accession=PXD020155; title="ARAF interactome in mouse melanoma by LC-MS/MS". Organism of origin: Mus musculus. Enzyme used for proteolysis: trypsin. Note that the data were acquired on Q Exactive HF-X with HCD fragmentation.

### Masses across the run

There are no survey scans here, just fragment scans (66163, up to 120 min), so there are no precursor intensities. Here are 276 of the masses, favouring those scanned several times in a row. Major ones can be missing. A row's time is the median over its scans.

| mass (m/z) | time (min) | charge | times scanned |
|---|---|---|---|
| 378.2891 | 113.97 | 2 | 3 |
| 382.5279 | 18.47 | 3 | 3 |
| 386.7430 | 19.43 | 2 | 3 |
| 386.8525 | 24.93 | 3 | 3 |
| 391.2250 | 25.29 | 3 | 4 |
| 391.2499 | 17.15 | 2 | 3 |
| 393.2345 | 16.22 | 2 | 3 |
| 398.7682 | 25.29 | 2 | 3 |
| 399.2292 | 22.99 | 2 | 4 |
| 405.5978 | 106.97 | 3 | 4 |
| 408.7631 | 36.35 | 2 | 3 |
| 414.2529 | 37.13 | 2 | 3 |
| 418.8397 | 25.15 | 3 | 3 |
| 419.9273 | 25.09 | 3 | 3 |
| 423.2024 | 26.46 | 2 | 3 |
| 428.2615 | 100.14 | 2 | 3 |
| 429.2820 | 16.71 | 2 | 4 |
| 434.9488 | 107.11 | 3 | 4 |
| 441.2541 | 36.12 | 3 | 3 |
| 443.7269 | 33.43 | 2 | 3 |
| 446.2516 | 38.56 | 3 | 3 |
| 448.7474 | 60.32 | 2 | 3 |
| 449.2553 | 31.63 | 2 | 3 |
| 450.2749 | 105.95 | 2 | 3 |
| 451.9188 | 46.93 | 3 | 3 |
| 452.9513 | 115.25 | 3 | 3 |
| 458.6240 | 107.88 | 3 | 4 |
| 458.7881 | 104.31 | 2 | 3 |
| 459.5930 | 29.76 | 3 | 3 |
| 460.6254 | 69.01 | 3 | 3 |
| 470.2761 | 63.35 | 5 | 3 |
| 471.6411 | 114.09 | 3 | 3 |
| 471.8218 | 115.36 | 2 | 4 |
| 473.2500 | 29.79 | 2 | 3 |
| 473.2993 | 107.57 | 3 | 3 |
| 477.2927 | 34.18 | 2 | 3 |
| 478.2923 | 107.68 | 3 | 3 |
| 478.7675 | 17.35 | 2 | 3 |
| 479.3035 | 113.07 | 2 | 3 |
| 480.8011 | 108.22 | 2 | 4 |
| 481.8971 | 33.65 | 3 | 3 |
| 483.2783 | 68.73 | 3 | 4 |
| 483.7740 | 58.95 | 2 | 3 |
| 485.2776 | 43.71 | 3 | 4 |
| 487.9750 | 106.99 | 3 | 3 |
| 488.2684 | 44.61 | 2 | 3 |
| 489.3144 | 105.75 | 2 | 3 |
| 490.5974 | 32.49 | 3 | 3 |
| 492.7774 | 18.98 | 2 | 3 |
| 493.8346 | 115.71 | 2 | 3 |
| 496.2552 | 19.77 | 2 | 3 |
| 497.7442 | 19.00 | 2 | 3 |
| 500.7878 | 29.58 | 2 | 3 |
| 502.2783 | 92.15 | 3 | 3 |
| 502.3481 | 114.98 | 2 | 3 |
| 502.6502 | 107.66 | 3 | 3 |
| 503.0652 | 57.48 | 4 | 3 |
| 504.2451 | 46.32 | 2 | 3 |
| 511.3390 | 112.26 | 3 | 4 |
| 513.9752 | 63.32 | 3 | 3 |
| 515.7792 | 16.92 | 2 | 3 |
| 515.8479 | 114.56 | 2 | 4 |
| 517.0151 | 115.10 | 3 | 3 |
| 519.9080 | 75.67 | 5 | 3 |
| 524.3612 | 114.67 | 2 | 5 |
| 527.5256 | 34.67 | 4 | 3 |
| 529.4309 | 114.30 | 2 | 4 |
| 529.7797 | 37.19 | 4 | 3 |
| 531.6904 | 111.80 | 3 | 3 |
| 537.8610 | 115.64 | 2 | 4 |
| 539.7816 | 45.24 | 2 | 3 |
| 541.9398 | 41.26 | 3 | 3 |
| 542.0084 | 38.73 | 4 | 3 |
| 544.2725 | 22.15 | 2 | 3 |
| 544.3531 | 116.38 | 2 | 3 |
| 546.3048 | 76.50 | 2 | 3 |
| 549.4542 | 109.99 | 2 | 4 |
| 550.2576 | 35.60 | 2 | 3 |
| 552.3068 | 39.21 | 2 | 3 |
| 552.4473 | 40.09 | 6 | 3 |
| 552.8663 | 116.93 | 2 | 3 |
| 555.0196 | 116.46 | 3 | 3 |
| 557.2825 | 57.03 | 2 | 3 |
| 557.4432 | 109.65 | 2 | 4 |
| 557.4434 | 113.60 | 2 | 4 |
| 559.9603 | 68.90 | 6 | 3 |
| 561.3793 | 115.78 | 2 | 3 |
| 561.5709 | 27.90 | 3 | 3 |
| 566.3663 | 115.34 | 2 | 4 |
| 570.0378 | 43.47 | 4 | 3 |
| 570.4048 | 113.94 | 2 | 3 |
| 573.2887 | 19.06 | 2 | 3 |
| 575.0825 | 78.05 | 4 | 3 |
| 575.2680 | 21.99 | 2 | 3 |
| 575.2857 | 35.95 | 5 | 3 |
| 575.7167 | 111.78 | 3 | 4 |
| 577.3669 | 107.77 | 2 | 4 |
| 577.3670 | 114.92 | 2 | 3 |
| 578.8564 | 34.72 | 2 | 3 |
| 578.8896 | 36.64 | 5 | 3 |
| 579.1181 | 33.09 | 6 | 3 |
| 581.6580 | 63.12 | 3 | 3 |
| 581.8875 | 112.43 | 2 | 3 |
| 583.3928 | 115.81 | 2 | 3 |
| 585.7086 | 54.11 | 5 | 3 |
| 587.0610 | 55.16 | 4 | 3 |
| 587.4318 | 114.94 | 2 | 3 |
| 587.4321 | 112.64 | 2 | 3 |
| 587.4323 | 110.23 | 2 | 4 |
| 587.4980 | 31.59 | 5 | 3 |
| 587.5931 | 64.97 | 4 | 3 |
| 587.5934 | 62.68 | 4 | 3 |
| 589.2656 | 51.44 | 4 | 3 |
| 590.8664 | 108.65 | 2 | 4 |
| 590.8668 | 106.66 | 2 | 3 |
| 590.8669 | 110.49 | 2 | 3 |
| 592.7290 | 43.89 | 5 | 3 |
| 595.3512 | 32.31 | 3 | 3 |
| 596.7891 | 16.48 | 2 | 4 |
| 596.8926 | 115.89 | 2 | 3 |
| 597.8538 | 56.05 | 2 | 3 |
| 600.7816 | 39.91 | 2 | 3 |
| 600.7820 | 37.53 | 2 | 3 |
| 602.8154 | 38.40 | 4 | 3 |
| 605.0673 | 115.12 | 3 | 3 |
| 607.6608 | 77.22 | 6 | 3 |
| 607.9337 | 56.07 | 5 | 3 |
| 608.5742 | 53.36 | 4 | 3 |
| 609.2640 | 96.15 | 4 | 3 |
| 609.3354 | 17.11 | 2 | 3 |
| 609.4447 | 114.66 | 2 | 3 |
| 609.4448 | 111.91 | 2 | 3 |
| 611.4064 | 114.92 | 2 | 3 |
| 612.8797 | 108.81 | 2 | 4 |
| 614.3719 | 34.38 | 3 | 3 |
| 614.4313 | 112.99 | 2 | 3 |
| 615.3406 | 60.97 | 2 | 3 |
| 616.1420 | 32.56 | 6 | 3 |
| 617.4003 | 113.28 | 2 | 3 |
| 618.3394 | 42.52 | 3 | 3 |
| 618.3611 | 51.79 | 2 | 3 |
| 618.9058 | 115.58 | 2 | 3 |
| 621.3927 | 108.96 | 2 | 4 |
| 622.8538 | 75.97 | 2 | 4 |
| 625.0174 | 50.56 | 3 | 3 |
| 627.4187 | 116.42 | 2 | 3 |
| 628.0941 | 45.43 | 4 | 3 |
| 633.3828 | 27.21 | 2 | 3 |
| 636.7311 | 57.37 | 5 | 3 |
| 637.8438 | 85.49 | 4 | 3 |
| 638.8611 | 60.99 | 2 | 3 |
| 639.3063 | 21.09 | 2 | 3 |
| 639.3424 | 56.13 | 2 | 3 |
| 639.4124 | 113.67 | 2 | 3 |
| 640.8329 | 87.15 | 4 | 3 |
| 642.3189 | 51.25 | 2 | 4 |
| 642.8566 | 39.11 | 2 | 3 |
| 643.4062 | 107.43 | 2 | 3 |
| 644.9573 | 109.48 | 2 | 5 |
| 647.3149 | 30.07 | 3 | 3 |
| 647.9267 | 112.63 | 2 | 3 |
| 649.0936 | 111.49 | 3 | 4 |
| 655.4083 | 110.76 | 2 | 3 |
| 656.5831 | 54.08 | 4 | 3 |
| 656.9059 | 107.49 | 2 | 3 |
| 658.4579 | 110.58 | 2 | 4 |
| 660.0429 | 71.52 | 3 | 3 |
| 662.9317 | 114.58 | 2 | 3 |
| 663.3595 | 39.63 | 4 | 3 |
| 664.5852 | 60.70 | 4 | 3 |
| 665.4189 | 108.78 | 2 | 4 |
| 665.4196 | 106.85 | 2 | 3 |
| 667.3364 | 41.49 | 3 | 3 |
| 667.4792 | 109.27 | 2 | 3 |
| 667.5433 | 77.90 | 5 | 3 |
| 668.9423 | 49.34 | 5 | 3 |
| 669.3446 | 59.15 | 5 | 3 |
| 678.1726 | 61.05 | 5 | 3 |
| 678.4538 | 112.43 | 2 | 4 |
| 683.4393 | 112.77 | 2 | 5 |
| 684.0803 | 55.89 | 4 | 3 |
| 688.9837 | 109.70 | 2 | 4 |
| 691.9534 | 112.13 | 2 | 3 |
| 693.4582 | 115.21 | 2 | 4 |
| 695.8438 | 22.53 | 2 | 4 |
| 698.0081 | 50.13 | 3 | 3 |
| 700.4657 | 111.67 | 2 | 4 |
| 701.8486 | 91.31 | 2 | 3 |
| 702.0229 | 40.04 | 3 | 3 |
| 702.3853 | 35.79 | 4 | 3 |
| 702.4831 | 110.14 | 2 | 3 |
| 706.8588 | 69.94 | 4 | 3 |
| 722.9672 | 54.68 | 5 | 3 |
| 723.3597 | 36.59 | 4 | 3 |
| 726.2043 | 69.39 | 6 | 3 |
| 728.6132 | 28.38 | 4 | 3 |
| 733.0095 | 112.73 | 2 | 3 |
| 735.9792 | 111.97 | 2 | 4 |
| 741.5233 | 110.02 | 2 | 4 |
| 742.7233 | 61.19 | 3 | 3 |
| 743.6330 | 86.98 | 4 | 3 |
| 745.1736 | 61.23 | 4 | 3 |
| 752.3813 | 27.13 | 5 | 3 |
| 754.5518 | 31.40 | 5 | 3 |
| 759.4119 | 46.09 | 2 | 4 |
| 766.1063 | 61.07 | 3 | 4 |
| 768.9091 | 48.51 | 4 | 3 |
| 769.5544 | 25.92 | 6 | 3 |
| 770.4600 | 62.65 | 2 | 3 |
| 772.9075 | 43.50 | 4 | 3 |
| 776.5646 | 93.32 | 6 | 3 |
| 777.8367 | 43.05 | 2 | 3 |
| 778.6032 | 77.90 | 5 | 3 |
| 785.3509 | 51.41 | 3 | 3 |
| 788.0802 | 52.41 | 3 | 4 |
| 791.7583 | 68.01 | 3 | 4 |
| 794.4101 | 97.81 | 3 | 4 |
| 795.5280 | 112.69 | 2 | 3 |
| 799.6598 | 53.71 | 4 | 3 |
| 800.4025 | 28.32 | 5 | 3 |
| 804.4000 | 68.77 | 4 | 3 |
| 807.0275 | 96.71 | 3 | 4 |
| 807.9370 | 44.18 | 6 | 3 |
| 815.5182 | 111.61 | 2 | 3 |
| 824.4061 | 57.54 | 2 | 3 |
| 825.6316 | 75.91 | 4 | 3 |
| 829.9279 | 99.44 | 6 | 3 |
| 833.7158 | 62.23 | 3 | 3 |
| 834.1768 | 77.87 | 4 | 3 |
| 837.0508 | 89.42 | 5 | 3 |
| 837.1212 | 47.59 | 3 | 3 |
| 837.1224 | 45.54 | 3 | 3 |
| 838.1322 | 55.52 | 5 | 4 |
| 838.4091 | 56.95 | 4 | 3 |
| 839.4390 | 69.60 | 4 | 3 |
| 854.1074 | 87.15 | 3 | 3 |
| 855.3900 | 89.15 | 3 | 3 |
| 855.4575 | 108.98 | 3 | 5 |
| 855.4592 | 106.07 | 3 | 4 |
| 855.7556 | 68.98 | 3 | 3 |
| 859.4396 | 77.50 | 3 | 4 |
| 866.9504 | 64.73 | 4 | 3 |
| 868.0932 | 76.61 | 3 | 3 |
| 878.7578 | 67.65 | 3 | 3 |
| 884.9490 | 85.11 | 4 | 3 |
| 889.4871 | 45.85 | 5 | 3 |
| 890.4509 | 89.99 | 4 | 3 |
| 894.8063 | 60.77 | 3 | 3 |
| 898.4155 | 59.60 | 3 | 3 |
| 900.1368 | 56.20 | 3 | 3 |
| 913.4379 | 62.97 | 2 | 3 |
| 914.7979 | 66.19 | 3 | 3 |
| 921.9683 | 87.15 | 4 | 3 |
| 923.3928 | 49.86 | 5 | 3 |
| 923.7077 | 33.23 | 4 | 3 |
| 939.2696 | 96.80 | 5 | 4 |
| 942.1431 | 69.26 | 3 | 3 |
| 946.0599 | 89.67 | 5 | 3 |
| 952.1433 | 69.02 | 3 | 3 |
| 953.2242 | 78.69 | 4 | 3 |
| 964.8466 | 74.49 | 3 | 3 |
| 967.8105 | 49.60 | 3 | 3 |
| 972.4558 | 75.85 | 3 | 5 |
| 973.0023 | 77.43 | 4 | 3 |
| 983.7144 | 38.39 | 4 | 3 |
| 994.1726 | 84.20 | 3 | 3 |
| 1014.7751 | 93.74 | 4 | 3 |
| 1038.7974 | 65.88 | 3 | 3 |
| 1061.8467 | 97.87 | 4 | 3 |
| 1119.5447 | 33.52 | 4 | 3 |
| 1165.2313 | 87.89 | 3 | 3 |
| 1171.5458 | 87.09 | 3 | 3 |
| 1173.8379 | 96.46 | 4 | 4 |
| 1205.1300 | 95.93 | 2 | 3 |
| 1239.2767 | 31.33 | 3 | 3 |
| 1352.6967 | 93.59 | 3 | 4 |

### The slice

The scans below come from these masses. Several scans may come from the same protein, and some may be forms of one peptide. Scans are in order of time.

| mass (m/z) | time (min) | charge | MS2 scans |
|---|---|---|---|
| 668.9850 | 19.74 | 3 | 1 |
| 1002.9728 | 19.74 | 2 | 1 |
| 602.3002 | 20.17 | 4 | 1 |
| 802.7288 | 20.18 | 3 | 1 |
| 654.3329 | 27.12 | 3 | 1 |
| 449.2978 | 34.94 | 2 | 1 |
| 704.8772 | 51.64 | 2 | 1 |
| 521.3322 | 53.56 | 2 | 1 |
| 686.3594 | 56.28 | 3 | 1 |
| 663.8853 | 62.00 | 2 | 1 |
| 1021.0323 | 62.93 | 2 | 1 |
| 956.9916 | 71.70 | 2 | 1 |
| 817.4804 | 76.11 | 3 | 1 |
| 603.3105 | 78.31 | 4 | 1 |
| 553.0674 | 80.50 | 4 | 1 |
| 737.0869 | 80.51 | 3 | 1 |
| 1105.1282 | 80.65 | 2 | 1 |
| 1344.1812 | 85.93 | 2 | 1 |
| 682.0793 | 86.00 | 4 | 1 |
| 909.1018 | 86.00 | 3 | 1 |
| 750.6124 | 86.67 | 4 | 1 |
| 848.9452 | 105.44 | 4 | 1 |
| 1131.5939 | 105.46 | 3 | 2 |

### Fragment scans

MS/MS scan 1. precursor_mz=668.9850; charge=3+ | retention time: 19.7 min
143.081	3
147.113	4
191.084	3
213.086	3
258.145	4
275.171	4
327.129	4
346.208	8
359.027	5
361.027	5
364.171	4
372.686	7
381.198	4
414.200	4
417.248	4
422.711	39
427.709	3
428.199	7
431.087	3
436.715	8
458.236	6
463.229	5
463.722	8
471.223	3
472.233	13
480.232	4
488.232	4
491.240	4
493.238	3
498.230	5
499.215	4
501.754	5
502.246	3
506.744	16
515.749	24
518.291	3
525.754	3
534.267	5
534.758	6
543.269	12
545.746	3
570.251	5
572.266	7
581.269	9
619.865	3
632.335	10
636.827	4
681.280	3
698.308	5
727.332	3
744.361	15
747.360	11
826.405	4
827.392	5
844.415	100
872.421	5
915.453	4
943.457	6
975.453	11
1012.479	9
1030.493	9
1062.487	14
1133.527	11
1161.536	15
Ion assignments: 143.081: internal AA; 147.113: y1; 213.086: internal PD; 258.145: b2; 275.171: y2; 327.129: internal PDN; 346.208: y3; 364.171: b6-NH3++; 372.686: b6++; 414.200: y8-NH3++; 417.248: y4; 422.711: y8++; 427.709: b7-H2O++; 428.199: b7-NH3++; 436.715: b7++; 463.229: b8-H2O++; 463.722: b8-NH3++; 472.233: b8++; 488.232: y9++; 499.215: internal PDNTA; 506.744: b9-H2O++; 515.749: b9++; 518.291: y5; 570.251: internal PDNTAA; 572.266: b10-H2O++; 581.269: b10++; 632.335: y6; 727.332: b6-NH3; 744.361: b6; 747.360: y7; 826.405: y8-H2O; 827.392: y8-NH3; 844.415: y8; 872.421: b7; 943.457: b8; 975.453: y9; 1012.479: b9-H2O; 1030.493: b9; 1062.487: y10; 1133.527: y11; 1161.536: b10
Assignment: KERNTDQASMPDNTAAQK - very strong
Source protein: Myosin-9 (Myh9, Q8VDD5) (or a close relative)

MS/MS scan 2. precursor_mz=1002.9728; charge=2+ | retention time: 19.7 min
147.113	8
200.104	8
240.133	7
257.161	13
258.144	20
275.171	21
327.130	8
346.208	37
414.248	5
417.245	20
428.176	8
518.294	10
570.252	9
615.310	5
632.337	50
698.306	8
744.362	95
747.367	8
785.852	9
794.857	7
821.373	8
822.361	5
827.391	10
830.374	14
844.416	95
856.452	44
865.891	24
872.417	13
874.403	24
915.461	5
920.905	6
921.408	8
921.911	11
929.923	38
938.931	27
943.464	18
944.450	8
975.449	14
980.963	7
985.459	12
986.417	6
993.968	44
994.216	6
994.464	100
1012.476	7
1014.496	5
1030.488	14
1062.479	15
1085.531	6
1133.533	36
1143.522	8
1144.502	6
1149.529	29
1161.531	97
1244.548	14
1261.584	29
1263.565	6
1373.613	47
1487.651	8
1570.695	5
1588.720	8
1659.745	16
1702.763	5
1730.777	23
The same neutral mass as scan 1, in a different charge state and at about the same time. The peaks in common include that scan's y4, y5, y6, y7, y8, y9, y10 and y11.
Ion assignments: 147.113: y1; 200.104: internal QA; 240.133: b2-H2O; 257.161: y2-H2O; 258.144: b2; 275.171: y2; 327.130: internal PDN; 346.208: y3; 414.248: b3; 417.245: y4; 428.176: internal PDNT; 518.294: y5; 570.252: internal PDNTAA; 615.310: y6-NH3; 632.337: y6; 744.362: b6; 747.367: y7; 785.852: b14-H2O++; 794.857: b14++; 821.373: b15-H2O++; 827.391: y8-NH3; 830.374: b15++; 844.416: y8; 865.891: b16++; 872.417: b7; 874.403: y16++; 915.461: a8; 920.905: b17-H2O++; 921.408: b17-NH3++; 921.911: b17-NH3++ isotope; 929.923: b17++; 938.931: y17++; 943.464: b8; 975.449: y9; 993.968: prec-H2O++; 994.464: prec-NH3++; 1012.476: b9-H2O; 1030.488: b9; 1062.479: y10; 1133.533: y11; 1143.522: b10-H2O; 1144.502: b10-NH3; 1161.531: b10; 1244.548: y12-NH3; 1261.584: y12; 1373.613: b12; 1487.651: b13; 1570.695: b14-H2O; 1588.720: b14; 1659.745: b15; 1730.777: b16
Assignment: KERNTDQASMPDNTAAQK - very strong
Source protein: Myosin-9 (Myh9, Q8VDD5) (or a close relative)

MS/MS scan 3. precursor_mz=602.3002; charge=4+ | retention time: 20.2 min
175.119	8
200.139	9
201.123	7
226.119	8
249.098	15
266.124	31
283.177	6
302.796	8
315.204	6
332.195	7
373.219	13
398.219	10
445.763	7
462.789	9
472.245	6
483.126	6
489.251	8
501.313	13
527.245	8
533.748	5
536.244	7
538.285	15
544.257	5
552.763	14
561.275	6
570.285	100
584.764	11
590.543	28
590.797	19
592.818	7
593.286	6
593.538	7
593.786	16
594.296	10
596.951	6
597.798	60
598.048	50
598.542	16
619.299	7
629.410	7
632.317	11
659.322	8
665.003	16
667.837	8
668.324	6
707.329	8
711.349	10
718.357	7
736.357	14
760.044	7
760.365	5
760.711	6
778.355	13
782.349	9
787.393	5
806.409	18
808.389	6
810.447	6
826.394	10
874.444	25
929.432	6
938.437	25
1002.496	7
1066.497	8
Ion assignments: 175.119: y1; 315.204: y5++; 373.219: y3; 445.763: y7++; 501.313: y4; 570.285: y20++++; 597.798: prec-H2O++++; 598.048: prec-NH3++++; 629.410: y5; 632.317: y10++; 659.322: y11-NH3++; 667.837: y11++; 711.349: y12++; 736.357: y19+++; 760.044: y20+++
Assignment: QASQTRGQQSAEEDNFKKPTR - very strong
Source protein: Mortality factor 4-like protein 2 (Morf4l2, Q9R0Q4)

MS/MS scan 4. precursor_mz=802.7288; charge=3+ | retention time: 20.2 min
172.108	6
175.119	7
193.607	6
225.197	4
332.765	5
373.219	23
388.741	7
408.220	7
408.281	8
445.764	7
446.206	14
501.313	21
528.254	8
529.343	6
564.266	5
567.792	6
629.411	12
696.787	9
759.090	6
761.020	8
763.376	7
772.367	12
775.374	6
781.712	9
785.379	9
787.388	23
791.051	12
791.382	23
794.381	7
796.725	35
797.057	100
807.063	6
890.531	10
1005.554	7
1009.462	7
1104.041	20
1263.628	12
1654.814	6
Same neutral mass as scan 3, at another charge and at about the same time. The peaks in common include that scan's y1, y3, y4, y5 and y7++.
Ion assignments: 172.108: a2; 175.119: y1; 373.219: y3; 388.741: y6++; 445.764: y7++; 501.313: y4; 567.792: y9++; 629.411: y5; 775.374: y13++; 796.725: prec-H2O+++; 797.057: prec-NH3+++; 890.531: y7; 1005.554: y8; 1104.041: y19++; 1263.628: y10
Assignment: QASQTRGQQSAEEDNFKKPTR - very strong
Source protein: Mortality factor 4-like protein 2 (Morf4l2, Q9R0Q4)

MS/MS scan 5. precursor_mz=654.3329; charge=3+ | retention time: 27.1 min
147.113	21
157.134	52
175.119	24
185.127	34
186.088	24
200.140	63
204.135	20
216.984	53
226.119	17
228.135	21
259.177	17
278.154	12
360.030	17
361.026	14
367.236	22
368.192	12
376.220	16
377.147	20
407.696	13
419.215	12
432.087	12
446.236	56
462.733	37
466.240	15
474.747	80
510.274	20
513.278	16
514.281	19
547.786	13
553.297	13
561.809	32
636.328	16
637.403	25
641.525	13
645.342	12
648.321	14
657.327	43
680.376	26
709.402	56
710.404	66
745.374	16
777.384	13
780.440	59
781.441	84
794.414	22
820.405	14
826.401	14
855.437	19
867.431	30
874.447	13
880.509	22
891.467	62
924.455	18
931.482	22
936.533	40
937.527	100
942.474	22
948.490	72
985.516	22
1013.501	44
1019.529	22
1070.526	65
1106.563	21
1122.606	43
Ion assignments: 147.113: y1; 200.140: a2; 204.135: y2; 226.119: internal AGP; 228.135: b2; 419.215: b8-H2O++; 446.236: y8++; 462.733: b9-H2O++; 466.240: y9-NH3++; 474.747: y9++; 510.274: y10++; 648.321: prec-H2O+++; 657.327: b6; 680.376: y6; 777.384: y7-NH3; 794.414: y7; 855.437: b8; 867.431: y17++; 874.447: y8-NH3; 891.467: y8; 924.455: b9-H2O; 942.474: b9; 948.490: y9; 1013.501: b10; 1019.529: y10; 1070.526: b11; 1106.563: y11
Assignment: NIGRDTPTSAGPNSFNKGK - very strong
Source protein: PEST proteolytic signal-containing nuclear protein (Pcnp, Q6P8I4)

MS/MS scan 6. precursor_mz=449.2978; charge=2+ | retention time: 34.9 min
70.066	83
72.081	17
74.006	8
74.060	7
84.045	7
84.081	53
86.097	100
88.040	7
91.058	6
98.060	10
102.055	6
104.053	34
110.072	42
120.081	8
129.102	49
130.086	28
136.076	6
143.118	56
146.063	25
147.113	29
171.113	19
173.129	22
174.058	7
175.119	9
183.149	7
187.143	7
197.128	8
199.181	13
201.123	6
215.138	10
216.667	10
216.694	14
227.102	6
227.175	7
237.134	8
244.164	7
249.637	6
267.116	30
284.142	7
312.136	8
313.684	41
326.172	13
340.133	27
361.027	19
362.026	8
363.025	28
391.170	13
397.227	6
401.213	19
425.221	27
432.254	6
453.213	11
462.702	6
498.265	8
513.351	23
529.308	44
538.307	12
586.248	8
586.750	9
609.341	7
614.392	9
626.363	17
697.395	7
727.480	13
Ion assignments: 70.066: P immonium; 74.060: T immonium; 84.081: K-NH3 immonium; 86.097: L/I immonium; 129.102: y1-H2O; 130.086: y1-NH3; 143.118: a2; 147.113: y1; 171.113: b2; 513.351: y4; 727.480: y6
Assignment: GILTPRIK - strong
Source protein: Myosin-9 (Myh9, Q8VDD5)

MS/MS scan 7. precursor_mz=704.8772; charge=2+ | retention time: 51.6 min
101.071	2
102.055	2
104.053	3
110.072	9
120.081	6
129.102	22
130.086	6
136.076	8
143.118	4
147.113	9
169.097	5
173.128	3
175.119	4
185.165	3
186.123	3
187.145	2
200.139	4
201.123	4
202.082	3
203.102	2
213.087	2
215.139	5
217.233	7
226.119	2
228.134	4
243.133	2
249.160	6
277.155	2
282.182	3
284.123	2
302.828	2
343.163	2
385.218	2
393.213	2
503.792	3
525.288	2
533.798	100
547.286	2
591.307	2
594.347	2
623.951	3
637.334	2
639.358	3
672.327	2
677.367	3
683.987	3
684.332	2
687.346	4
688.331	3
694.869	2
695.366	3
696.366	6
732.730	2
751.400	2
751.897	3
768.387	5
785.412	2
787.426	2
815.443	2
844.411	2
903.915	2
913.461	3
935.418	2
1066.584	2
Ion assignments: 169.097: internal PA; 175.119: y1; 200.139: a2; 213.087: internal DP; 228.134: b2; 282.182: internal PAL; 284.123: internal DPA; 343.163: b3; 393.213: y7++; 525.288: y10-NH3++; 533.798: y10++; 591.307: y11++; 696.366: prec-NH3++; 768.387: y7-NH3; 785.412: y7; 1066.584: y10
Assignment: NLDPALPGRWGGR - moderate
Source protein: Mortality factor 4-like protein 2 (Morf4l2, Q9R0Q4), if the peptide is right

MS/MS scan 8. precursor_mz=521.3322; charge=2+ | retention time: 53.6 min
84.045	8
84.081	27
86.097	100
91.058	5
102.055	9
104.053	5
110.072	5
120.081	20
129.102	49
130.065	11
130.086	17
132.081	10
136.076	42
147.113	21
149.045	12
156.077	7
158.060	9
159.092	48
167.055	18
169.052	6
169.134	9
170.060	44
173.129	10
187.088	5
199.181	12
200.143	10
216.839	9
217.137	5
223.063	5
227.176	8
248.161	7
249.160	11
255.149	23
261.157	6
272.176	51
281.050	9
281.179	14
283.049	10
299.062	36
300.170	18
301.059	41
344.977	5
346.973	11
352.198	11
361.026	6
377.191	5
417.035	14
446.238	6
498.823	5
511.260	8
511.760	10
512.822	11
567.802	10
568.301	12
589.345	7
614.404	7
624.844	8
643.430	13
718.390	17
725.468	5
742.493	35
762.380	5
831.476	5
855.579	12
Ion assignments: 84.081: K-NH3 immonium; 86.097: L/I immonium; 129.102: y1-H2O; 130.086: y1-NH3; 147.113: y1; 159.092: W immonium; 261.157: y2; 272.176: a2; 300.170: b2; 512.822: prec-NH3++; 643.430: y5; 725.468: y6-NH3; 742.493: y6; 855.579: y7
Assignment: WLVLRINK - very strong
Source protein: Myosin-9 (Myh9, Q8VDD5)

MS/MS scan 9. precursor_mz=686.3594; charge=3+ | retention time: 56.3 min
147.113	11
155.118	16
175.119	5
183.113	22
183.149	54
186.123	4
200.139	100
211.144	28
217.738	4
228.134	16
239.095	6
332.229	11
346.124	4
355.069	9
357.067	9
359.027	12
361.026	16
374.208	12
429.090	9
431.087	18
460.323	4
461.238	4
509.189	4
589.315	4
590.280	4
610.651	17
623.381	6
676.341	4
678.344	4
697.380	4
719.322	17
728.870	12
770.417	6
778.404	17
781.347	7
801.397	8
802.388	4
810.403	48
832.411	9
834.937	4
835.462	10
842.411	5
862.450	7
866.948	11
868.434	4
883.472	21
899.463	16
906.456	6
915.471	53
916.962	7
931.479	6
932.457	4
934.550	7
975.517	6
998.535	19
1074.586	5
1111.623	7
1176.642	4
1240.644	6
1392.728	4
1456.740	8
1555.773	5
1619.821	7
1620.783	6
Ion assignments: 147.113: y1; 183.149: internal LP-CO; 186.123: internal KG; 200.139: a2; 211.144: internal LP; 228.134: b2; 332.229: y3; 346.124: internal SEE; 374.208: internal PIY; 460.323: y4; 461.238: internal PIYS; 509.189: internal YSEE; 590.280: internal PIYSE; 610.651: y15+++; 623.381: y5; 676.341: y11-H2O++; 719.322: internal PIYSEE; 728.870: y12++; 770.417: y6; 778.404: y13-CH4SO++; 801.397: y13-H2O++; 810.403: y13++; 835.462: y7-CH4SO; 866.948: y14++; 883.472: y15-CH4SO++; 899.463: y7; 906.456: y15-H2O++; 915.471: y15++; 998.535: y8; 1111.623: y9; 1240.644: y10; 1392.728: y12-CH4SO; 1456.740: y12; 1619.821: y13
Assignment: NLPIYSEEIVEM[Oxidation]YKGKK - very strong
Source protein: Myosin-9 (Myh9, Q8VDD5)

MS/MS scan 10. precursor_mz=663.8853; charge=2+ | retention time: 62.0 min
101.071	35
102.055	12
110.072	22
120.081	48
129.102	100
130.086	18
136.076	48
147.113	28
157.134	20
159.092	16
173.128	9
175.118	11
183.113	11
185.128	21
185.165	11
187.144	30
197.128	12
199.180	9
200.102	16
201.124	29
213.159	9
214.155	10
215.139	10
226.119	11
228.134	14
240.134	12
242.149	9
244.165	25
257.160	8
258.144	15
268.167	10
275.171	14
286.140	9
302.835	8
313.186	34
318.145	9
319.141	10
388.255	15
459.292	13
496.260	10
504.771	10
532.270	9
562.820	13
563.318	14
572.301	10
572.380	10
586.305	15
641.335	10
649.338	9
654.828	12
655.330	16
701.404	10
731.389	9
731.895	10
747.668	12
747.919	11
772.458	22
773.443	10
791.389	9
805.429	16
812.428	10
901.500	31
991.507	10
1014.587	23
Ion assignments: 101.071: Q immonium; 102.055: E immonium; 129.102: y1-H2O; 130.086: y1-NH3; 147.113: y1; 157.134: a2; 185.128: b2; 257.160: y2-H2O; 258.144: y2-NH3; 275.171: y2; 313.186: b3; 388.255: y3; 459.292: y4; 562.820: y10-H2O++; 563.318: y10-NH3++; 572.380: y5; 772.458: y7; 901.500: y8; 1014.587: y9
Assignment: IAQLEAELALQK - very strong
Source protein: Pre-mRNA-splicing regulator WTAP (Wtap, Q9ER69)

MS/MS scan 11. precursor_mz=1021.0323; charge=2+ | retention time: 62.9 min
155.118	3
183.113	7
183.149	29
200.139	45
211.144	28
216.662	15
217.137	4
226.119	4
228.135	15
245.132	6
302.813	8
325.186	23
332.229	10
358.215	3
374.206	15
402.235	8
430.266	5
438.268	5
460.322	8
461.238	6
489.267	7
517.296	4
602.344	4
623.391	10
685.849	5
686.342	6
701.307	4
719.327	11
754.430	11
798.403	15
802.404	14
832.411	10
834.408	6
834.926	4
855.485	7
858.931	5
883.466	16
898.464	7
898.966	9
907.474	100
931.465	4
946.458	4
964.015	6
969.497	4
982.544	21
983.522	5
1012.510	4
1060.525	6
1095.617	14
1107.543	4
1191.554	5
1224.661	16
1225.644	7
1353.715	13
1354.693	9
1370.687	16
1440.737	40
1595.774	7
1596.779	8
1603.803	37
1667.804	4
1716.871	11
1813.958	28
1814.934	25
Compared with scan 9, this peptide measures about 16.01 Da lighter. Shared peaks include that scan's b2, y3, y4 and y5. Shifted by that mass: scan 9's y7 to 883.466, y8 to 982.544, y9 to 1095.617, y10 to 1224.661, y12 to 1440.737.
Ion assignments: 183.149: internal LP-CO; 200.139: a2; 211.144: internal LP; 228.135: b2; 325.186: b3; 332.229: y3; 374.206: internal PIY; 438.268: b4; 460.322: y4; 461.238: internal PIYS; 623.391: y5; 719.327: internal PIYSEE; 754.430: y6; 802.404: y13++; 858.931: y14++; 883.466: y7; 898.464: y15-H2O++; 898.966: y15-NH3++; 907.474: y15++; 946.458: b8; 964.015: y16++; 982.544: y8; 1012.510: prec-NH3++; 1095.617: y9; 1224.661: y10; 1353.715: y11; 1440.737: y12; 1603.803: y13; 1716.871: y14; 1813.958: y15
Assignment: NLPIYSEEIVEMYKGKK - strong
Source protein: Myosin-9 (Myh9, Q8VDD5)

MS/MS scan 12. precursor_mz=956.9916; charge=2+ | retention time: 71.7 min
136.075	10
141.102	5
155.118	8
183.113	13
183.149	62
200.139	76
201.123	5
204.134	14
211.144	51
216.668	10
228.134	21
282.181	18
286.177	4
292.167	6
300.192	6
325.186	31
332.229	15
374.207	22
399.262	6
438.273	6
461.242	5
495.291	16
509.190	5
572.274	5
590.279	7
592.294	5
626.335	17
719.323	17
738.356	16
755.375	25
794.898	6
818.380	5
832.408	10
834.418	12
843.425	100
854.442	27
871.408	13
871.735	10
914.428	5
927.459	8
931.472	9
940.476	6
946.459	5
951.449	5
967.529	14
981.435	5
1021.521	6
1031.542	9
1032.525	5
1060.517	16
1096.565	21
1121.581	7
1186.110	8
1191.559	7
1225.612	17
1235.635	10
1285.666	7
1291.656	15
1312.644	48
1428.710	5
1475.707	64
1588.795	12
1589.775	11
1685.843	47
Relative to scan 11, the neutral mass is about 128.08 Da lighter. Recurring here: that scan's b2, b3, b4 and b8. Moved by the same mass: that scan's y6 to 626.335 (y5 here), y7 to 755.375 (y6 here), y9 to 967.529 (y8 here), y10 to 1096.565 (y9 here), y11 to 1225.612 (y10 here).
Ion assignments: 136.075: Y immonium; 183.149: internal LP-CO; 200.139: a2; 204.134: y2; 211.144: internal LP; 228.134: b2; 292.167: internal YK; 325.186: b3; 332.229: y3; 374.207: internal PIY; 438.273: b4; 461.242: internal PIYS; 495.291: y4; 509.190: internal YSEE; 590.279: internal PIYSE; 626.335: y5; 719.323: internal PIYSEE; 738.356: y12++; 755.375: y6; 794.898: y13++; 834.418: y14-H2O++; 843.425: y14++; 854.442: y7; 946.459: b8; 967.529: y8; 1096.565: y9; 1225.612: y10; 1312.644: y11; 1475.707: y12; 1588.795: y13; 1685.843: y14
Assignment: NLPIYSEEIVEMYKGK - very strong
Source protein: Myosin-9 (Myh9, Q8VDD5)

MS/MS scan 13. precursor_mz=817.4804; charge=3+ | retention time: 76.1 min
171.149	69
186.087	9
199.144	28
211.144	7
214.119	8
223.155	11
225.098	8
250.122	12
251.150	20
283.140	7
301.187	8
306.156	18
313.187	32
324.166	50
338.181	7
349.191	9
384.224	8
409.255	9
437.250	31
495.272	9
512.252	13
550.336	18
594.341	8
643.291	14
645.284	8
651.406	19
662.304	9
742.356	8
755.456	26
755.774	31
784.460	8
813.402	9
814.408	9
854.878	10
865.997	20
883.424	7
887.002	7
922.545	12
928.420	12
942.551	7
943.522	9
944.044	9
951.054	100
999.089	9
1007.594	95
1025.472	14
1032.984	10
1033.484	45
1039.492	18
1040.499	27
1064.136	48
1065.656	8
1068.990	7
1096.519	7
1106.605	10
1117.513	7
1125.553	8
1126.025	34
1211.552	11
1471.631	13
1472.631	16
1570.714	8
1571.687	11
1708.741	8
Ion assignments: 306.156: b3-H2O; 324.166: b3; 338.181: internal SHL; 384.224: internal GINV; 409.255: a4; 437.250: b4; 550.336: b5; 651.406: y11++; 784.460: y21+++; 865.997: y15++; 922.545: y16++; 951.054: y17++; 999.089: y18-NH3++; 1007.594: y18++; 1064.136: y19++
Assignment: VSHLLGINVTDFTRGILTPRIK - strong
Source protein: Myosin-9 (Myh9, Q8VDD5)

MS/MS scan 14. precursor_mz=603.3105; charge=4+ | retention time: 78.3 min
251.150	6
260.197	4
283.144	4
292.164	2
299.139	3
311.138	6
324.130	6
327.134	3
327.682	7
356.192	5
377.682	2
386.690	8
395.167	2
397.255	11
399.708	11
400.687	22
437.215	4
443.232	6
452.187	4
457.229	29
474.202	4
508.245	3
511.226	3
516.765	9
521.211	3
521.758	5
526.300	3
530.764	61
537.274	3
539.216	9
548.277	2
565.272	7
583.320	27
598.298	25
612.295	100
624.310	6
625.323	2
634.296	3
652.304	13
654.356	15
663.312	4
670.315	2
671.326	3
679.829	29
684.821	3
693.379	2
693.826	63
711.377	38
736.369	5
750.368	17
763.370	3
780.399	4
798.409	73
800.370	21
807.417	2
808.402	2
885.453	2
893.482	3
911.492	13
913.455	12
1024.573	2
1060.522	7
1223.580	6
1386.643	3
Ion assignments: 251.150: internal HI; 260.197: y2; 283.144: internal FY-CO; 292.164: y5++; 299.139: internal YY-CO; 311.138: internal FY; 324.130: internal GEH; 327.134: internal YY; 327.682: y6++; 356.192: y7++; 395.167: internal AGEH; 397.255: y3; 399.708: y8++; 400.687: b6++; 437.215: internal GEHL; 457.229: b7++; 474.202: internal FYY; 521.758: b8-H2O++; 526.300: y4; 530.764: b8++; 583.320: y5; 612.295: b9++; 654.356: y6; 663.312: b5; 684.821: b10-H2O++; 693.826: b10++; 711.377: y7; 750.368: b11++; 780.399: y8-H2O; 798.409: y8; 800.370: b6; 885.453: a7; 893.482: y9-H2O; 911.492: y9; 913.455: b7; 1024.573: y10; 1060.522: b8; 1223.580: b9; 1386.643: b10
Assignment: EERTFHIFYYLLSGAGEHLK - very strong
Source protein: Myosin-9 (Myh9, Q8VDD5)

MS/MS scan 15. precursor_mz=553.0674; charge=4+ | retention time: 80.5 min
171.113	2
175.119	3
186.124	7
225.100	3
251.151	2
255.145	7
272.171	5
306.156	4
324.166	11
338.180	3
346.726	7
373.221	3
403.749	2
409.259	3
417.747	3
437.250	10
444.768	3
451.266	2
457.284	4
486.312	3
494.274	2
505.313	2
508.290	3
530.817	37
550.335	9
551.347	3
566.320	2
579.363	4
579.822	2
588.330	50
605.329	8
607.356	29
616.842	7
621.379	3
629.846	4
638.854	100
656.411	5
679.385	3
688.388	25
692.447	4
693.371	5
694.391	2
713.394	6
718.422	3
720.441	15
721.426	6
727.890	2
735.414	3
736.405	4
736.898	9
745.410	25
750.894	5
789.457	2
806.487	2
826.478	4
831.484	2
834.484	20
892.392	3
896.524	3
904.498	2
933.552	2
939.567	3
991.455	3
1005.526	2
Relative to scan 13, the neutral mass is about 241.18 Da lighter. Shared peaks include that scan's b3, b4 and b5. Shifted by that mass, divided by the ion's charge: scan 13's y11++ to 530.817 (y9++ here), y15++ to 745.410 (y13++ here).
Ion assignments: 171.113: internal LG; 175.119: y1; 225.100: internal SH; 251.151: internal HL; 255.145: y2-NH3; 272.171: y2; 306.156: b3-H2O; 324.166: b3; 338.180: internal SHL; 373.221: y3; 409.259: a4; 417.747: b8++; 437.250: b4; 451.266: internal SHLL; 457.284: y8++; 530.817: y9++; 550.335: b5; 579.363: a6; 579.822: y10-NH3++; 588.330: y10++; 607.356: b6; 629.846: y11-H2O++; 638.854: y11++; 656.411: y6; 679.385: y12-H2O++; 688.388: y12++; 692.447: a7; 720.441: b7; 736.405: y13-H2O++; 736.898: y13-NH3++; 745.410: y13++; 806.487: a8; 834.484: b8; 896.524: y8-NH3; 933.552: b9
Assignment: VSHLLGINVTDFTRGILTPR - very strong
Source protein: Myosin-9 (Myh9, Q8VDD5)

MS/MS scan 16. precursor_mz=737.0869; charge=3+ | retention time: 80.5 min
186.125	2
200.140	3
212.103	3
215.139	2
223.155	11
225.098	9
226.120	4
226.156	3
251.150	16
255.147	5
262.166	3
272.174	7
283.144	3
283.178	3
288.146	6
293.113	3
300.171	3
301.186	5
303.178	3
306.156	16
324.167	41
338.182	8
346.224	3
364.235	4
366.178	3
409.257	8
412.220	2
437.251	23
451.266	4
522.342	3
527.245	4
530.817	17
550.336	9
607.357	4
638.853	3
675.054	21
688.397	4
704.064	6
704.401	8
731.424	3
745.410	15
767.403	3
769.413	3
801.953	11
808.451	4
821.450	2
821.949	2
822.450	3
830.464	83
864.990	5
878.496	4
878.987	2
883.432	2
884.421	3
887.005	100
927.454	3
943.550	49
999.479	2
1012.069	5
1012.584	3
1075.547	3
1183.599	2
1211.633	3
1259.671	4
Same neutral mass as scan 15, in a different charge state and at about the same time. The peaks in common include scan 15's b3, b4, b5, b6, y2, y9++, y11++ and y13++.
Ion assignments: 215.139: internal LT; 223.155: internal HL-CO; 225.098: internal SH; 251.150: internal HL; 255.147: y2-NH3; 272.174: y2; 306.156: b3-H2O; 324.167: b3; 338.182: internal SHL; 364.235: internal HLL; 409.257: a4; 437.251: b4; 451.266: internal SHLL; 522.342: a5; 530.817: y9++; 550.336: b5; 607.357: b6; 638.853: y11++; 675.054: y18+++; 704.064: y19+++; 704.401: y19+++ isotope; 745.410: y13++; 801.953: y14++; 821.949: y15-NH3++; 822.450: y15-NH3++ isotope; 830.464: y15++; 878.496: y16-NH3++; 887.005: y16++; 943.550: y17++; 1012.069: y18++; 1259.671: y11-NH3
Assignment: VSHLLGINVTDFTRGILTPR - very strong
Source protein: Myosin-9 (Myh9, Q8VDD5)

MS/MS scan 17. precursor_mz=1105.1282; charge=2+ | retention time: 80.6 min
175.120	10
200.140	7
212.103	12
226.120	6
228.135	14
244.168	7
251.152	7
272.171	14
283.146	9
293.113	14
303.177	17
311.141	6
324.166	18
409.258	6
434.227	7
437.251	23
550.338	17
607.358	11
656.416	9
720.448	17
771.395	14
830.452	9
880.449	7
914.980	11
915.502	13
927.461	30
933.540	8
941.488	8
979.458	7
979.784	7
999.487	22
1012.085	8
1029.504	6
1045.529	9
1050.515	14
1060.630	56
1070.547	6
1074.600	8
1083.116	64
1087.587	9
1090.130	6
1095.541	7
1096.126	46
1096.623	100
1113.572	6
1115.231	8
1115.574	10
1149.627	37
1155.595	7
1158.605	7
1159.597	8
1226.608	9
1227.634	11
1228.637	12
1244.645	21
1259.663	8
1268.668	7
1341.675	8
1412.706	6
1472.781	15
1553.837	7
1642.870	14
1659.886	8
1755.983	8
The same neutral mass as scan 15, in a different charge state and at about the same time. The peaks in common include that scan's b4, b5, b6, b7, b9, y1, y2 and y6.
Ion assignments: 175.120: y1; 200.140: internal IN-CO; 228.135: internal IN; 251.152: internal HL; 272.171: y2; 324.166: b3; 409.258: a4; 437.251: b4; 550.338: b5; 607.358: b6; 656.416: y6; 720.448: b7; 830.452: y15++; 933.540: b9; 1012.085: y18++; 1060.630: y9; 1096.126: prec-H2O++; 1096.623: prec-NH3++; 1149.627: b11; 1158.605: y10-NH3; 1259.663: y11-NH3; 1472.781: y13-NH3; 1553.837: b14; 1642.870: y15-NH3; 1659.886: y15; 1755.983: y16-NH3
Assignment: VSHLLGINVTDFTRGILTPR - very strong
Source protein: Myosin-9 (Myh9, Q8VDD5)

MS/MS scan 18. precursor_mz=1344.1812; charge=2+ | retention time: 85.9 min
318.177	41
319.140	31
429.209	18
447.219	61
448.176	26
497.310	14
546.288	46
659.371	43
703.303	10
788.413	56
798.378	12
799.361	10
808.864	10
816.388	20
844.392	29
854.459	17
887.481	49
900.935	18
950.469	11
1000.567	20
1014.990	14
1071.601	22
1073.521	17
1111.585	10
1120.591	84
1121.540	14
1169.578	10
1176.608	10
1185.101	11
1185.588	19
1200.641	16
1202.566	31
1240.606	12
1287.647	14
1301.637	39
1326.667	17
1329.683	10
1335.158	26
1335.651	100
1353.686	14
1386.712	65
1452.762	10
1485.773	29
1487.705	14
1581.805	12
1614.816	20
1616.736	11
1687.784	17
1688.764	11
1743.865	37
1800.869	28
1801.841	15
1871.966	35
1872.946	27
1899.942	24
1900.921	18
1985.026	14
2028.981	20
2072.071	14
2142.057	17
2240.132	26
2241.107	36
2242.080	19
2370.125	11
Ion assignments: 318.177: y3; 319.140: b3; 429.209: y4-H2O; 447.219: y4; 448.176: b4; 497.310: internal PASLK; 546.288: y5; 659.371: y6; 703.303: b7; 788.413: y7; 798.378: b8-H2O; 799.361: b8-NH3; 808.864: b15++; 816.388: b8; 844.392: b16++; 887.481: y8; 900.935: b17++; 950.469: b18++; 1000.567: y9; 1014.990: b19++; 1071.601: y10; 1073.521: b10; 1111.585: y21-H2O++; 1120.591: y21++; 1176.608: y22-NH3++; 1185.101: y22++; 1185.588: b22++; 1200.641: y11; 1202.566: b11; 1301.637: b12; 1329.683: y12; 1335.158: prec-H2O++; 1335.651: prec-NH3++; 1386.712: y13; 1485.773: y14; 1487.705: b14; 1614.816: y15; 1616.736: b15; 1687.784: b16; 1743.865: y16; 1800.869: b17; 1871.966: y17; 1899.942: b18; 1985.026: y18; 2028.981: b19; 2072.071: y19; 2142.057: b20; 2240.132: y21; 2241.107: b21
Assignment: NGFEPASLKEEVGEEAIVELVENGK - very strong
Source protein: Myosin-9 (Myh9, Q8VDD5)

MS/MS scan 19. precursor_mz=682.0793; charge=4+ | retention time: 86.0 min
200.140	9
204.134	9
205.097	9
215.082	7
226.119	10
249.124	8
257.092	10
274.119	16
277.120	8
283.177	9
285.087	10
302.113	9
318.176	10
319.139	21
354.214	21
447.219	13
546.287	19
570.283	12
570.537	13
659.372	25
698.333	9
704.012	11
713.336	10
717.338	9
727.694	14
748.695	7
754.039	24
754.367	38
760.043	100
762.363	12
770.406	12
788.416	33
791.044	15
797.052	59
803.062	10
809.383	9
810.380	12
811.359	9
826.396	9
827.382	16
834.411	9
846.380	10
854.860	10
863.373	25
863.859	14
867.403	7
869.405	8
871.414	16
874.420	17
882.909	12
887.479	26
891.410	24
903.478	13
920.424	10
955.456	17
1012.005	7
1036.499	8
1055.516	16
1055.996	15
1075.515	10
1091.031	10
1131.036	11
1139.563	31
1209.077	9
Relative to scan 18, this peptide measures about 37.94 Da heavier. The peaks in common include scan 18's b3, y3, y4, y5, y6, y7 and y8. Moved by the same mass, divided by the ion's charge: that scan's b16++ to 863.373, y21++ to 1139.563.
Ion assignments: 204.134: y2; 205.097: internal GF; 249.124: internal FE-CO; 277.120: internal FE; 302.113: b3-NH3; 318.176: y3; 319.139: b3; 447.219: y4; 546.287: y5; 659.372: y6; 704.012: y19+++; 727.694: y20+++; 760.043: y21+++; 762.363: y14++; 770.406: y7-H2O; 788.416: y7; 803.062: y22+++; 854.860: b16-NH3++; 863.373: b16++; 882.909: y16-NH3++; 887.479: y8; 891.410: y16++; 955.456: y17++; 1012.005: y18++; 1055.516: y19++; 1091.031: y20++; 1131.036: b21-H2O++; 1139.563: y21++
Assignment: NGFEPASLKEEVGEEAIVELVENGK plus a potassium ion in place of a proton (+37.956 Da), site not determined - strong
Source protein: Myosin-9 (Myh9, Q8VDD5)

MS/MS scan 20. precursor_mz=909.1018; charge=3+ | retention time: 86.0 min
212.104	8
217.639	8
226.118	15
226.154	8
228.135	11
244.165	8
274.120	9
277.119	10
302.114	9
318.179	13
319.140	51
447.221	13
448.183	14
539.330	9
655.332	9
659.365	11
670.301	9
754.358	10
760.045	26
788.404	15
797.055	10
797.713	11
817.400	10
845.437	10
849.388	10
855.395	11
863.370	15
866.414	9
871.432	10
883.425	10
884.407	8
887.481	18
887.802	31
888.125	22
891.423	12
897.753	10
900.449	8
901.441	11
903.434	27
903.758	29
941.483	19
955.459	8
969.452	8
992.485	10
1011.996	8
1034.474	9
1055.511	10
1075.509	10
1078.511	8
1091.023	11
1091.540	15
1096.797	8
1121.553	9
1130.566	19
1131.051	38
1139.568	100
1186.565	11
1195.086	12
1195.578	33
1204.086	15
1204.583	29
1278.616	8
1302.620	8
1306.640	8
Against scan 18, this peptide measures about 37.94 Da heavier. Shared peaks include that scan's b3, b4, y3, y4, y6, y7 and y8. Moved by the same mass, divided by the ion's charge: that scan's b16++ to 863.370, b18++ to 969.452, y21++ to 1139.568, y22++ to 1204.086.
Ion assignments: 277.119: internal FE; 302.114: b3-NH3; 318.179: y3; 319.140: b3; 447.221: y4; 448.183: b4; 659.365: y6; 670.301: b12++; 788.404: y7; 863.370: b16++; 887.481: y8; 891.423: y16++; 903.434: prec-NH3+++; 955.459: y17++; 969.452: b18++; 1011.996: y18++; 1055.511: y19++; 1091.023: y20++; 1130.566: y21-H2O++; 1131.051: b21-H2O++; 1139.568: y21++; 1195.086: y22-H2O++; 1195.578: b22-H2O++; 1204.086: y22++; 1204.583: b22++
Assignment: NGFEPASLKEEVGEEAIVELVENGK with a calcium ion in place of two protons (+37.947 Da) (unlocalised) - strong
Source protein: Myosin-9 (Myh9, Q8VDD5)

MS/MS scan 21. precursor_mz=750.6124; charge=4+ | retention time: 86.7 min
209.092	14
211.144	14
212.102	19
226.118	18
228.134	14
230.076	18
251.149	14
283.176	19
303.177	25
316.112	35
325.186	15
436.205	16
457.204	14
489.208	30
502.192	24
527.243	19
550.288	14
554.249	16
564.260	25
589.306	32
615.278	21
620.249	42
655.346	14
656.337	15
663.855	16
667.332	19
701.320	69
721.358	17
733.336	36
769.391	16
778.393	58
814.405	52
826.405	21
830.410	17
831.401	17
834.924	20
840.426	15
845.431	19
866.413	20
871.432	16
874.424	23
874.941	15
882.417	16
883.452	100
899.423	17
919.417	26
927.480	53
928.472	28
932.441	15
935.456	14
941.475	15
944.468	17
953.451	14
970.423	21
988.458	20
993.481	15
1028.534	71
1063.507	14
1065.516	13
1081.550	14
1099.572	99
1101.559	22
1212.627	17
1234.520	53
Ion assignments: 211.144: internal PL; 228.134: internal LN; 230.076: internal ND; 251.149: internal LH; 316.112: b3; 325.186: internal PLN; 436.205: y4; 457.204: internal LNDN; 489.208: internal KNMD; 502.192: b4; 550.288: y10++; 564.260: y5; 589.306: y16+++; 615.278: b5; 655.346: y12-NH3++; 663.855: y12++; 701.320: y6; 721.358: y13++; 769.391: y14-H2O++; 778.393: y14++; 814.405: y7; 826.405: y15-NH3++; 834.924: y15++; 874.424: b7; 874.941: y16-NH3++; 883.452: y16++; 927.480: y8; 932.441: y17-NH3++; 988.458: b8; 1028.534: y9; 1063.507: y19++; 1081.550: y10-H2O; 1099.572: y10; 1234.520: b10
Assignment: ADEWLMKNMDPLNDNIATLLHQSSDK - very strong
Source protein: Myosin-9 (Myh9, Q8VDD5)

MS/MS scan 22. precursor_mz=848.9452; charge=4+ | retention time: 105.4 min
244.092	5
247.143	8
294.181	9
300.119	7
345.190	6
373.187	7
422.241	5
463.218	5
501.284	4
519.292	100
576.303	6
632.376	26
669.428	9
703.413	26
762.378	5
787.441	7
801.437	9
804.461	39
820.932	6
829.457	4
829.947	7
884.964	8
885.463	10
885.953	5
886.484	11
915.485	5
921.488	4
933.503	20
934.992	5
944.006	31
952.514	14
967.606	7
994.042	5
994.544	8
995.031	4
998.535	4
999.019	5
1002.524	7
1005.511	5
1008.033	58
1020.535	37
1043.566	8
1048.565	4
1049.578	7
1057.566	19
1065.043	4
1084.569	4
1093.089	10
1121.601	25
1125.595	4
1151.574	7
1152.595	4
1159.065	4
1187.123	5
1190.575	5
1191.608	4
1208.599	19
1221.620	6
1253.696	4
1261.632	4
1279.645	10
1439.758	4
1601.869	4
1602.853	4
Ion assignments: 244.092: internal DQ; 247.143: b2; 294.181: y2; 373.187: internal PGAF; 422.241: y4; 463.218: b4; 519.292: y5; 576.303: b5; 632.376: y6; 703.413: y7; 762.378: b6; 787.441: y8-NH3; 801.437: b13++; 804.461: y8; 829.947: b14++; 886.484: b15++; 915.485: y9-H2O; 933.503: y9; 934.992: b16-H2O++; 944.006: b16++; 999.019: b17-H2O++; 1002.524: y10-H2O; 1005.511: b8; 1008.033: b17++; 1020.535: y10; 1048.565: b18-H2O++; 1057.566: b18++; 1084.569: b19-NH3++; 1093.089: b19++; 1121.601: b20++; 1151.574: y11; 1187.123: b21++; 1208.599: y12; 1221.620: b22-H2O++; 1261.632: y13-H2O; 1279.645: y13; 1601.869: b13
Assignment: FVSELWKDVDRIIGLDQVAGMSETALPGAFK - very strong
Source protein: Myosin-9 (Myh9, Q8VDD5)

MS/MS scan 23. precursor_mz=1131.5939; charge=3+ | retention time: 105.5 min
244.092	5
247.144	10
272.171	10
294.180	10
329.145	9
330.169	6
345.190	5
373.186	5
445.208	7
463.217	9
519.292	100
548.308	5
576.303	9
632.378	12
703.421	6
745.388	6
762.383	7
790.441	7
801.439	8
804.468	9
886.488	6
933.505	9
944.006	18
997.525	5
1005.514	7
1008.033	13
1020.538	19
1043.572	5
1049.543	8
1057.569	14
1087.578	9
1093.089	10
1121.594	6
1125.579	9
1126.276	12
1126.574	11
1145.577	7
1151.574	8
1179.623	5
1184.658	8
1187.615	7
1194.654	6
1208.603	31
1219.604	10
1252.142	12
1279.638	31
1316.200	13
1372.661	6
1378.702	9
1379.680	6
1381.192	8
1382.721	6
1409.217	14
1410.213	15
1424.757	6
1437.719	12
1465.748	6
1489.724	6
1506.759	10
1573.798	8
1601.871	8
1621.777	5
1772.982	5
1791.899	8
Same neutral mass as scan 22, at another charge and at about the same time. Recurring here: that scan's y6, y7, y8, y9, y10, y11, y12 and y13.
Ion assignments: 244.092: internal DQ; 247.144: b2; 294.180: y2; 330.169: internal SEL; 373.186: internal PGAF; 445.208: b4-H2O; 463.217: b4; 519.292: y5; 548.308: a5; 576.303: b5; 632.378: y6; 703.421: y7; 762.383: b6; 801.439: b13++; 804.468: y8; 886.488: b15++; 933.505: y9; 944.006: b16++; 1005.514: b8; 1008.033: b17++; 1020.538: y10; 1049.543: y29+++; 1057.569: b18++; 1087.578: y21++; 1093.089: b19++; 1121.594: b20++; 1125.579: prec-H2O+++; 1151.574: y11; 1194.654: y23++; 1208.603: y12; 1219.604: b10; 1252.142: y24++; 1279.638: y13; 1316.200: y25++; 1372.661: b25-NH3++; 1378.702: y14; 1381.192: b25++; 1409.217: y26++; 1437.719: b26++; 1489.724: y15-NH3; 1506.759: y15; 1573.798: y29++; 1601.871: b13; 1621.777: y16; 1791.899: y18
Assignment: FVSELWKDVDRIIGLDQVAGMSETALPGAFK - very strong
Source protein: Myosin-9 (Myh9, Q8VDD5)

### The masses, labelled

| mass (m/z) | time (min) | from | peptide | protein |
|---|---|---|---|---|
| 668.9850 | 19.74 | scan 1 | KERNTDQASMPDNTAAQK | Myh9 (or a close relative) |
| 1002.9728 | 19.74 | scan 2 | KERNTDQASMPDNTAAQK | Myh9 (or a close relative) |
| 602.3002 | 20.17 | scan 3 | QASQTRGQQSAEEDNFKKPTR | Morf4l2 |
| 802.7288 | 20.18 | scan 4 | QASQTRGQQSAEEDNFKKPTR | Morf4l2 |
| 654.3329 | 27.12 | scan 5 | NIGRDTPTSAGPNSFNKGK | Pcnp |
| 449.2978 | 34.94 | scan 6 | GILTPRIK | Myh9 |
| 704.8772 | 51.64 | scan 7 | NLDPALPGRWGGR (uncertain) | Morf4l2, if the peptide is right |
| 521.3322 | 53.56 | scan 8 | WLVLRINK | Myh9 |
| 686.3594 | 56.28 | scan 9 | NLPIYSEEIVEM[Oxidation]YKGKK | Myh9 |
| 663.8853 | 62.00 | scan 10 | IAQLEAELALQK | Wtap |
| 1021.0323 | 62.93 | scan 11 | NLPIYSEEIVEMYKGKK | Myh9 |
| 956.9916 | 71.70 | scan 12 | NLPIYSEEIVEMYKGK | Myh9 |
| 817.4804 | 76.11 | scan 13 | VSHLLGINVTDFTRGILTPRIK | Myh9 |
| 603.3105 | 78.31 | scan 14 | EERTFHIFYYLLSGAGEHLK | Myh9 |
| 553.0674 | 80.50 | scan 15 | VSHLLGINVTDFTRGILTPR | Myh9 |
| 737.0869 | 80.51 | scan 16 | VSHLLGINVTDFTRGILTPR | Myh9 |
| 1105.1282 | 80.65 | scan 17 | VSHLLGINVTDFTRGILTPR | Myh9 |
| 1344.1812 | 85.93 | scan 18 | NGFEPASLKEEVGEEAIVELVENGK | Myh9 |
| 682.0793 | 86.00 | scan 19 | NGFEPASLKEEVGEEAIVELVENGK plus a potassium ion in place of a proton (+37.956 Da), site not determined | Myh9 |
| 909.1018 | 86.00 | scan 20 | NGFEPASLKEEVGEEAIVELVENGK, carrying a calcium ion in place of two protons (+37.947 Da) at an undetermined site | Myh9 |
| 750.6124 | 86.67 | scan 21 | ADEWLMKNMDPLNDNIATLLHQSSDK | Myh9 |
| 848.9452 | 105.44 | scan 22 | FVSELWKDVDRIIGLDQVAGMSETALPGAFK | Myh9 |
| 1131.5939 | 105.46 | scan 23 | FVSELWKDVDRIIGLDQVAGMSETALPGAFK | Myh9 |

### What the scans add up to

- Scans 1, 2, 6, 8, 9, 11, 12, 13, 14, 15, 16, 17, 18, 19, 20, 21, 22 and 23: 11 peptides of Myosin-9 (Myh9, Q8VDD5). These scans cover residues 39-63, 126-142, 270-289, 356-395, 428-435 and 581-637 of its 1960 residues. 1 of the peptides could also come from a close relative.